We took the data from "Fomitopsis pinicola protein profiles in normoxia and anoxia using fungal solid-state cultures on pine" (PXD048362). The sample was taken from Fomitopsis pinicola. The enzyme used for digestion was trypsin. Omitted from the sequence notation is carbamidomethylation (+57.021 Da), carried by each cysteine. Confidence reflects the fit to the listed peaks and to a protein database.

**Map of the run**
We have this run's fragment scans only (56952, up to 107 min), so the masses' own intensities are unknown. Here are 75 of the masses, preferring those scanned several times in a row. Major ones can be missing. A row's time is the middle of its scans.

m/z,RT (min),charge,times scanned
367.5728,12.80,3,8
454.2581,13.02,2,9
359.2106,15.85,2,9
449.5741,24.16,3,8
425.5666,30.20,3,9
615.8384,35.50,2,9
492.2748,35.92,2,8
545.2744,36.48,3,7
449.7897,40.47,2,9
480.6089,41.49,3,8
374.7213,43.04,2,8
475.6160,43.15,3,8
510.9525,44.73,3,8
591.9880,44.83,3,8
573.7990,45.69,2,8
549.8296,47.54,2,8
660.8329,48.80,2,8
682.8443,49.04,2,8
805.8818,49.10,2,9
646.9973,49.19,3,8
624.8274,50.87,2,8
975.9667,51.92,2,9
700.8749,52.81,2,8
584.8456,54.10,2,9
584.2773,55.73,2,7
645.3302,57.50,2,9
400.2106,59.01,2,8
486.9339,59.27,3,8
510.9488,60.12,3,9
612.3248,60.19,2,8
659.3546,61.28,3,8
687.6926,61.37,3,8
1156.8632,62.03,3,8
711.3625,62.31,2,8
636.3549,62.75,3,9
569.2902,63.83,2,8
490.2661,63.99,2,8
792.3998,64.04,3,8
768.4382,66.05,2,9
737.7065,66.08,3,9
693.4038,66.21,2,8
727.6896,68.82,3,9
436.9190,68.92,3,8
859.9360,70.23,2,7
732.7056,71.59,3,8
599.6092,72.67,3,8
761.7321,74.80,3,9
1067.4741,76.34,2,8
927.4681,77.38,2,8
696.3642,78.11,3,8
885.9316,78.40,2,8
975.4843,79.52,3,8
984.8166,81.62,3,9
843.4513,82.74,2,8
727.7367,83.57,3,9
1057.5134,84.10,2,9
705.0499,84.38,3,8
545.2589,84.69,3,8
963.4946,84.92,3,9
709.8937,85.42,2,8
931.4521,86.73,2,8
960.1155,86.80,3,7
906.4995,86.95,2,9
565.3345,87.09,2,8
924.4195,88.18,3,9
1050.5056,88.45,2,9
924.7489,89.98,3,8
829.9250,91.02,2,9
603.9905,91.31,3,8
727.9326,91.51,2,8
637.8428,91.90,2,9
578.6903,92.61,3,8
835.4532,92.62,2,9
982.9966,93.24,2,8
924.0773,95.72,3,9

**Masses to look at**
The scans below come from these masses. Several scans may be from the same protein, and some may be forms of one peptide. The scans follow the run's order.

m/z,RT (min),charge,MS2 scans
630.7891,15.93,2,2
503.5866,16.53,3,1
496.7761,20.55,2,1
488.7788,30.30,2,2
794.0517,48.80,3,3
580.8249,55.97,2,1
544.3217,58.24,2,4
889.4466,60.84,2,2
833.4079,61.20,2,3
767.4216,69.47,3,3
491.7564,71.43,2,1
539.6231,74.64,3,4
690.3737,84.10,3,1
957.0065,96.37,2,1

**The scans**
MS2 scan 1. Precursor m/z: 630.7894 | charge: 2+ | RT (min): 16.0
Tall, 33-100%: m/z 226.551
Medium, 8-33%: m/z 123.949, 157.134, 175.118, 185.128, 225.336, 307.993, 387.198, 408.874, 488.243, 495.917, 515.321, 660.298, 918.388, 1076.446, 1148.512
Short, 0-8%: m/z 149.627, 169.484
Possible identities:
  LAGTEEGDTPDR, very high
Source protein: C-1-tetrahydrofolate synthase, cytoplasmic (FOMPIDRAFT_1126251, S8DZW3, Fomitopsis schrenkii)
Peak annotations: 157.13 (a2); 175.12 (y1); 185.13 (b2); 387.20 (y3); 488.24 (y4); 660.30 (y6); 918.39 (y8); 1076.45 (y10)

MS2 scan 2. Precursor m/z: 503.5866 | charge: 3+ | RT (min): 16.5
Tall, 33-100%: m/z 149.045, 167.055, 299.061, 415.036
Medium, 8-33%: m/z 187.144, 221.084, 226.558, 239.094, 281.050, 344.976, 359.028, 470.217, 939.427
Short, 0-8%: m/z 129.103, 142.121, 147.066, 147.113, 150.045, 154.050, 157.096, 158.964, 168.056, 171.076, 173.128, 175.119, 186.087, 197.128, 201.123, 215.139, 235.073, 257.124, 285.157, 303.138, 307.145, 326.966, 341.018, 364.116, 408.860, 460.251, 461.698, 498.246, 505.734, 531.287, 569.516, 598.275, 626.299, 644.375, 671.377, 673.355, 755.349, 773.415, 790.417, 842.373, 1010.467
Possible identities:
  ITVGQAPSEQGHER, high
Source protein: C-1-tetrahydrofolate synthase, cytoplasmic (FOMPIDRAFT_1126251, S8DZW3, Fomitopsis schrenkii)
Peak annotations: 175.12 (y1); 187.14 (a2); 197.13 (b2-H2O); 215.14 (b2); 461.70 (y8-NH3++); 470.22 (y8++); 498.25 (y4); 505.73 (y9++); 598.28 (y11++); 626.30 (y5); 755.35 (y6); 842.37 (y7); 939.43 (y8); 1010.47 (y9)

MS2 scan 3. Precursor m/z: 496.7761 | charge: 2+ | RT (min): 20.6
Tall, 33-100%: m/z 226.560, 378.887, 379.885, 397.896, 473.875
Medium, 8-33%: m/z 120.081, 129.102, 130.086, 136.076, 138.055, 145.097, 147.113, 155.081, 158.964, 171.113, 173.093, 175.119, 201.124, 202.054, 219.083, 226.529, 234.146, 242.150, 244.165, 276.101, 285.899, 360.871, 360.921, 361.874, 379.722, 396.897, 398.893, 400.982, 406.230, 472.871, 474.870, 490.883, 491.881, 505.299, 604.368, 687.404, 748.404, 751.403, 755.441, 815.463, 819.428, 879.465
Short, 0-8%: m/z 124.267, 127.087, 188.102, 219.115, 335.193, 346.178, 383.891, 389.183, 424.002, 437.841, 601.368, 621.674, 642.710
Possible identities:
  LGAM(+15.99)VVATSK, very high
Source protein: C-1-tetrahydrofolate synthase, cytoplasmic (FOMPIDRAFT_1126251, S8DZW3, Fomitopsis schrenkii)
Peak annotations: 129.10 (y1-H2O); 130.09 (y1-NH3); 147.11 (y1); 171.11 (b2); 234.15 (y2); 242.15 (b3); 335.19 (y3); 389.18 (b4); 406.23 (y4); 505.30 (y5); 604.37 (y6); 687.40 (y7-CH4SO); 751.40 (y7); 815.46 (y9-CH4SO); 879.47 (y9)

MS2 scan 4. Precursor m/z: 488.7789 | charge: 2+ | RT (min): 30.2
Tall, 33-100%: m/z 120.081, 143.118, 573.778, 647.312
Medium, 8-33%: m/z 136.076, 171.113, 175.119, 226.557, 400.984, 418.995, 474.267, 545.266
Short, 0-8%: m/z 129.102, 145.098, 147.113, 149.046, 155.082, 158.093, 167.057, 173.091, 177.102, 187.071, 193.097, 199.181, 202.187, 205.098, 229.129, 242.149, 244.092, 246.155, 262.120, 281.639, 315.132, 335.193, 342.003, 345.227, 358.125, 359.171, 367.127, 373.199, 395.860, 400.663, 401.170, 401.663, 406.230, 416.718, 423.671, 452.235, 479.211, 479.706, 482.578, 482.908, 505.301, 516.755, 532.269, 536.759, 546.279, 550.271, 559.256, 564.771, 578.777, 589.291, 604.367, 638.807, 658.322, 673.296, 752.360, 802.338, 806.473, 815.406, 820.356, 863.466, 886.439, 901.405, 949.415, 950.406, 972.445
Relative to scan 3, the neutral mass is about 15.99 Da lighter. Recurring here: that scan's b2, b3, y1, y3, y4, y5 and y6. Moved by the same mass: scan 3's y9 to 863.47.
Possible identities:
  LGAMVVATSK, very high
Source protein: C-1-tetrahydrofolate synthase, cytoplasmic (FOMPIDRAFT_1126251, S8DZW3, Fomitopsis schrenkii)
Peak annotations: 129.10 (y1-H2O); 143.12 (a2); 147.11 (y1); 171.11 (b2); 242.15 (b3); 335.19 (y3); 406.23 (y4); 505.30 (y5); 604.37 (y6); 863.47 (y9)
Likely also present: HVGAQGYGYLEDR, charge 3, m/z 488.90; its peaks: 175.12 (y1); 532.27 (y4); 550.27 (b6); 752.36 (y6); 972.45 (y8)

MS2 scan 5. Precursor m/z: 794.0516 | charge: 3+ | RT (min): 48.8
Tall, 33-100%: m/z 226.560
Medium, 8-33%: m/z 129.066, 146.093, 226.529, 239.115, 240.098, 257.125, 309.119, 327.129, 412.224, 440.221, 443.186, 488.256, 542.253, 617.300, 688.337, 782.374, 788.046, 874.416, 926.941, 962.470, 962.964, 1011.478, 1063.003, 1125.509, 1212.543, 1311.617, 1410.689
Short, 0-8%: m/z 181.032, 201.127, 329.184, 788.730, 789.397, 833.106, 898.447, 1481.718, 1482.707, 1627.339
Possible identities:
  QQSLAGGADAAVVSNHWAEGGAGAR, very high
Source protein: C-1-tetrahydrofolate synthase, cytoplasmic (FOMPIDRAFT_1126251, S8DZW3, Fomitopsis schrenkii)
Peak annotations: 129.07 (internal AG); 239.12 (b2-H2O); 240.10 (b2-NH3); 257.13 (b2); 327.13 (b3-NH3); 329.18 (internal QSL); 488.26 (y6); 617.30 (y7); 688.34 (y8); 788.05 (precursor-H2O+++); 874.42 (y9); 926.94 (y20++); 962.47 (y21++); 962.96 (y21++ isotope); 1011.48 (y10); 1125.51 (y11); 1212.54 (y12); 1311.62 (y13); 1410.69 (y14); 1481.72 (y15)

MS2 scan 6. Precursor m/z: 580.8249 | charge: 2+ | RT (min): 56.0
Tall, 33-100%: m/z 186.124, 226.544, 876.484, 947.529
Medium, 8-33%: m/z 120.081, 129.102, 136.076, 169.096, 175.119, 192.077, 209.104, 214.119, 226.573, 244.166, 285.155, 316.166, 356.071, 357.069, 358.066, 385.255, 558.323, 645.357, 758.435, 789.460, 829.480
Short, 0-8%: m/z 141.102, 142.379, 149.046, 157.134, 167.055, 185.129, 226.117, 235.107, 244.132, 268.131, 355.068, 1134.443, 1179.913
Possible identities:
  NVASGFTVPIR, very high
Source protein: C-1-tetrahydrofolate synthase, cytoplasmic (FOMPIDRAFT_1126251, S8DZW3, Fomitopsis schrenkii)
Peak annotations: 120.08 (imm F); 175.12 (y1); 186.12 (a2); 214.12 (b2); 268.13 (b3-NH3); 285.16 (b3); 385.26 (y3); 789.46 (y7); 876.48 (y8); 947.53 (y9)

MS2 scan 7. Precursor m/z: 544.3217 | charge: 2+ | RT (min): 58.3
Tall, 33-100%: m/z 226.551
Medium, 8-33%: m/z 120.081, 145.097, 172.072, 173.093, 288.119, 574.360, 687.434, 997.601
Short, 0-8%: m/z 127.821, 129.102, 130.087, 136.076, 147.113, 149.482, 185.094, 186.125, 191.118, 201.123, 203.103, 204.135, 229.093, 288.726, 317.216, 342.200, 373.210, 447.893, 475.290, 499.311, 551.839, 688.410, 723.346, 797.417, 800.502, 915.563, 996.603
Possible identities:
  TADILVSAIGK, very high
Source protein: C-1-tetrahydrofolate synthase, cytoplasmic (FOMPIDRAFT_1126251, S8DZW3, Fomitopsis schrenkii)
Peak annotations: 129.10 (y1-H2O); 130.09 (y1-NH3); 145.10 (a2); 147.11 (y1); 173.09 (b2); 186.13 (y2-H2O); 204.14 (y2); 288.12 (b3); 317.22 (y3); 342.20 (internal DIL); 475.29 (y5); 574.36 (y6); 687.43 (y7); 915.56 (y9)

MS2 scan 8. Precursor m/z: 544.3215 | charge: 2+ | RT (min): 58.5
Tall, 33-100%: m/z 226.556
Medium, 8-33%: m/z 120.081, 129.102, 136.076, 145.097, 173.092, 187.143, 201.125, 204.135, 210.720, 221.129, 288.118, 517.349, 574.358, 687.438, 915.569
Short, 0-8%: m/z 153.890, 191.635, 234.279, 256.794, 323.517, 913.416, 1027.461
The same precursor as scan 7 and at about the same time. The peaks in common include that scan's b2, b3, y2, y6, y7 and y9.
Possible identities:
  TADILVSAIGK, very high
Source protein: C-1-tetrahydrofolate synthase, cytoplasmic (FOMPIDRAFT_1126251, S8DZW3, Fomitopsis schrenkii)
Peak annotations: 129.10 (y1-H2O); 145.10 (a2); 173.09 (b2); 204.14 (y2); 288.12 (b3); 574.36 (y6); 687.44 (y7); 915.57 (y9)

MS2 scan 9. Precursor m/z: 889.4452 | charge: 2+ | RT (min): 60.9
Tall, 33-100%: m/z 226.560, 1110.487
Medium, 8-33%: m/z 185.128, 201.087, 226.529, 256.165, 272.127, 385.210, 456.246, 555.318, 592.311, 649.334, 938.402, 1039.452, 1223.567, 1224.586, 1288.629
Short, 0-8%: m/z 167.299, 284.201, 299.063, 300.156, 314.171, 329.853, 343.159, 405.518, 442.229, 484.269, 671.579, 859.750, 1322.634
Possible identities:
  ALAEAVIATCEGPSNFK, very high
Source protein: C-1-tetrahydrofolate synthase, cytoplasmic (FOMPIDRAFT_1126251, S8DZW3, Fomitopsis schrenkii)
Peak annotations: 185.13 (b2); 201.09 (internal AE); 256.17 (b3); 272.13 (internal AEA); 300.16 (internal EAV); 314.17 (internal LAE); 385.21 (b4); 456.25 (b5); 555.32 (b6); 592.31 (y5); 649.33 (y6); 938.40 (y8); 1039.45 (y9); 1110.49 (y10); 1223.57 (y11); 1322.63 (y12)

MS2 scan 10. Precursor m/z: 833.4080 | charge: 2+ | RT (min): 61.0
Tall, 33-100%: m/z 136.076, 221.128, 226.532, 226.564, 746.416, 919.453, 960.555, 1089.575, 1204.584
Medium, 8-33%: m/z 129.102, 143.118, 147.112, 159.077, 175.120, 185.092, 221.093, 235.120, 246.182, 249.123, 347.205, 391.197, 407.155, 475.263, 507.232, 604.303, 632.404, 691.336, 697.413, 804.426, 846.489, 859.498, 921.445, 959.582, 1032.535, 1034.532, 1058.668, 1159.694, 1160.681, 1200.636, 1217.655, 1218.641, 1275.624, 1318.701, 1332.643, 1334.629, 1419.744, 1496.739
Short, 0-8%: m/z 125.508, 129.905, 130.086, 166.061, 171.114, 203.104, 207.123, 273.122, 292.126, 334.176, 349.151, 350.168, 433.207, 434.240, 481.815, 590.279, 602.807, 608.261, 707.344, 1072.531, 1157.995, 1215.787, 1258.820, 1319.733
Possible identities:
  GIYGADGIDLSETAQR, very high
Source protein: C-1-tetrahydrofolate synthase, cytoplasmic (FOMPIDRAFT_1126251, S8DZW3, Fomitopsis schrenkii)
Peak annotations: 136.08 (imm Y); 143.12 (a2); 171.11 (b2); 175.12 (y1); 334.18 (b3); 391.20 (b4); 407.16 (internal YGAD); 475.26 (y4); 604.30 (y5); 691.34 (y6); 804.43 (y7); 919.45 (y8); 1032.54 (y9); 1072.53 (y10-NH3); 1089.58 (y10); 1204.58 (y11); 1275.62 (y12); 1332.64 (y13)

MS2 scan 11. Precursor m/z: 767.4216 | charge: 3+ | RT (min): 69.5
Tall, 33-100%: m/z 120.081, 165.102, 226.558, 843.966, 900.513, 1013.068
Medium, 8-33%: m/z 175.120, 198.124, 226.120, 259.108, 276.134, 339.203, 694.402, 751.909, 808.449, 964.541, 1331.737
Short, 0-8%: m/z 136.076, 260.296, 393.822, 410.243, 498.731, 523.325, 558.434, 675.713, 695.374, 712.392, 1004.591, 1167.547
Possible identities:
  FQPQLAIIQAGARPDSAVYVR, high
Source protein: C-1-tetrahydrofolate synthase, cytoplasmic (FOMPIDRAFT_1126251, S8DZW3, Fomitopsis schrenkii)
Peak annotations: 120.08 (imm F); 136.08 (imm Y); 175.12 (y1); 198.12 (internal QP-CO); 226.12 (internal QP); 259.11 (b2-NH3); 276.13 (b2); 339.20 (internal PQL); 410.24 (internal PQLA); 523.33 (internal PQLAI); 675.71 (y19+++); 695.37 (y13++); 751.91 (y14++); 808.45 (y15++); 843.97 (y16++); 900.51 (y17++); 964.54 (y18++); 1013.07 (y19++)

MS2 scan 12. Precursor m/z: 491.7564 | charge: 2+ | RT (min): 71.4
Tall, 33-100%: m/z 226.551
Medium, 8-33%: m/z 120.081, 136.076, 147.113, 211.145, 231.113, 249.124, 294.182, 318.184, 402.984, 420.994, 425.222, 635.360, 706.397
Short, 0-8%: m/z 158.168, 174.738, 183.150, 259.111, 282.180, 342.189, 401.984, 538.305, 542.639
Possible identities:
  EFAPLMFK, very high
Source protein: C-1-tetrahydrofolate synthase, cytoplasmic (FOMPIDRAFT_1126251, S8DZW3, Fomitopsis schrenkii)
Peak annotations: 120.08 (imm F); 147.11 (y1); 249.12 (a2); 259.11 (b2-H2O); 282.18 (internal APL); 294.18 (y2); 318.18 (y5++); 425.22 (y3); 538.31 (y4); 635.36 (y5); 706.40 (y6)

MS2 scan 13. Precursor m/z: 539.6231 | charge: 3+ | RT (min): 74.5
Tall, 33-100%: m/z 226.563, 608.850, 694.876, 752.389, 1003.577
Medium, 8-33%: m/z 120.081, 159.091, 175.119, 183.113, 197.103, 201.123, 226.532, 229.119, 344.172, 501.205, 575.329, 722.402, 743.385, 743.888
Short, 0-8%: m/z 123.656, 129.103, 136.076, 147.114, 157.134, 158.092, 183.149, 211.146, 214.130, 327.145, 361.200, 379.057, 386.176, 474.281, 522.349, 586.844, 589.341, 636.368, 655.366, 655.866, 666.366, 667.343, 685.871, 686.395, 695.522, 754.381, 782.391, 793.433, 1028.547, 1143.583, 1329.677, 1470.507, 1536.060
Possible identities:
  LDGDGRPIAFTLWR, very high
Source protein: galacturonan 1,4-alpha-galacturonidase (DAEQUDRAFT_747453, A0A165LIS5, Daedalea quercina)
Peak annotations: 120.08 (imm F); 158.09 (y1-NH3); 159.09 (imm W); 175.12 (y1); 183.15 (internal PI-CO); 201.12 (a2); 211.15 (internal PI); 214.13 (internal GR); 229.12 (b2); 344.17 (y2-NH3); 361.20 (y2); 386.18 (internal GDGR); 474.28 (y3); 575.33 (y4); 608.85 (y10++); 666.37 (y11++); 685.87 (y12-H2O++); 694.88 (y12++); 722.40 (y5); 743.39 (y13-H2O++); 743.89 (y13-H2O++ isotope); 752.39 (y13++); 793.43 (y6); 1003.58 (y8); 1143.58 (b11)

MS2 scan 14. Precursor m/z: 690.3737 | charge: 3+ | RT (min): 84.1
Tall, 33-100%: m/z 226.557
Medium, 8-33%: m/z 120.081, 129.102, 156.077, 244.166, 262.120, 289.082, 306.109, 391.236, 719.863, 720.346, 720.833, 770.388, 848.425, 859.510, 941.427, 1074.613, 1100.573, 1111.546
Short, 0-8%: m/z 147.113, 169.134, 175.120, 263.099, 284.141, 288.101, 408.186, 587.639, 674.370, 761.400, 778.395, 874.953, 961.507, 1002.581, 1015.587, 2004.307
Possible identities:
  RGEPVTADDIGVGGALAVLMK, high
Source protein: C-1-tetrahydrofolate synthase, cytoplasmic (FOMPIDRAFT_1126251, S8DZW3, Fomitopsis schrenkii)
Peak annotations: 129.10 (y1-H2O); 147.11 (y1); 391.24 (y3); 859.51 (y9); 941.43 (b9); 1015.59 (y11); 1111.55 (b11)

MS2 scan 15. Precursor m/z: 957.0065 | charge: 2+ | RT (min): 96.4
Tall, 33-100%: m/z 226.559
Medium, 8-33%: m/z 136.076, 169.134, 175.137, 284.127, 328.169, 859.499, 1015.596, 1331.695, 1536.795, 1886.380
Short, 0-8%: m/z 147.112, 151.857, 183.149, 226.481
Against scan 14, the neutral mass is about 156.10 Da lighter. The peaks in common include scan 14's y1, y9 and y11.
Possible identities:
  GEPVTADDIGVGGALAVLMK, low
Source protein: C-1-tetrahydrofolate synthase, cytoplasmic (FOMPIDRAFT_1126251, S8DZW3, Fomitopsis schrenkii), if the peptide is right
Peak annotations: 147.11 (y1); 284.13 (b3); 859.50 (y9); 1015.60 (y11)

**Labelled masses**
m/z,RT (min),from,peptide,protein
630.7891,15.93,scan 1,LAGTEEGDTPDR,"C-1-tetrahydrofolate synthase, cytoplasmic (S8DZW3)"
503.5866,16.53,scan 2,ITVGQAPSEQGHER,"C-1-tetrahydrofolate synthase, cytoplasmic (S8DZW3)"
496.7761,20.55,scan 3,LGAM(+15.99)VVATSK,"C-1-tetrahydrofolate synthase, cytoplasmic (S8DZW3)"
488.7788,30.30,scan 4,LGAMVVATSK,"C-1-tetrahydrofolate synthase, cytoplasmic (S8DZW3)"
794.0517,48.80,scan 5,QQSLAGGADAAVVSNHWAEGGAGAR,"C-1-tetrahydrofolate synthase, cytoplasmic (S8DZW3)"
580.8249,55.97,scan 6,NVASGFTVPIR,"C-1-tetrahydrofolate synthase, cytoplasmic (S8DZW3)"
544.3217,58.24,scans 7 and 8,TADILVSAIGK,"C-1-tetrahydrofolate synthase, cytoplasmic (S8DZW3)"
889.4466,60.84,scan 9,ALAEAVIATCEGPSNFK,"C-1-tetrahydrofolate synthase, cytoplasmic (S8DZW3)"
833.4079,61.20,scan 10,GIYGADGIDLSETAQR,"C-1-tetrahydrofolate synthase, cytoplasmic (S8DZW3)"
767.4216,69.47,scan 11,FQPQLAIIQAGARPDSAVYVR,"C-1-tetrahydrofolate synthase, cytoplasmic (S8DZW3)"
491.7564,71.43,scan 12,EFAPLMFK,"C-1-tetrahydrofolate synthase, cytoplasmic (S8DZW3)"
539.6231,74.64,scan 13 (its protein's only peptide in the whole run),LDGDGRPIAFTLWR,"galacturonan 1,4-alpha-galacturonidase (A0A165LIS5) (rests on one peptide)"
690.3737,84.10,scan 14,RGEPVTADDIGVGGALAVLMK,"C-1-tetrahydrofolate synthase, cytoplasmic (S8DZW3)"
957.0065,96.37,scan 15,GEPVTADDIGVGGALAVLMK (uncertain),"C-1-tetrahydrofolate synthase, cytoplasmic (S8DZW3), if the peptide is right"

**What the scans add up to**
- Scans 1, 2, 3, 4, 5, 6, 7, 8, 9, 10, 11, 12 and 14: 11 peptides of C-1-tetrahydrofolate synthase, cytoplasmic (FOMPIDRAFT_1126251, S8DZW3, Fomitopsis schrenkii). These scans cover residues 38-58, 213-223, 491-498, 547-560, 589-619, 661-672, 783-824, 843-858 and 890-900 of its 946 residues. Scan 15 may belong here too.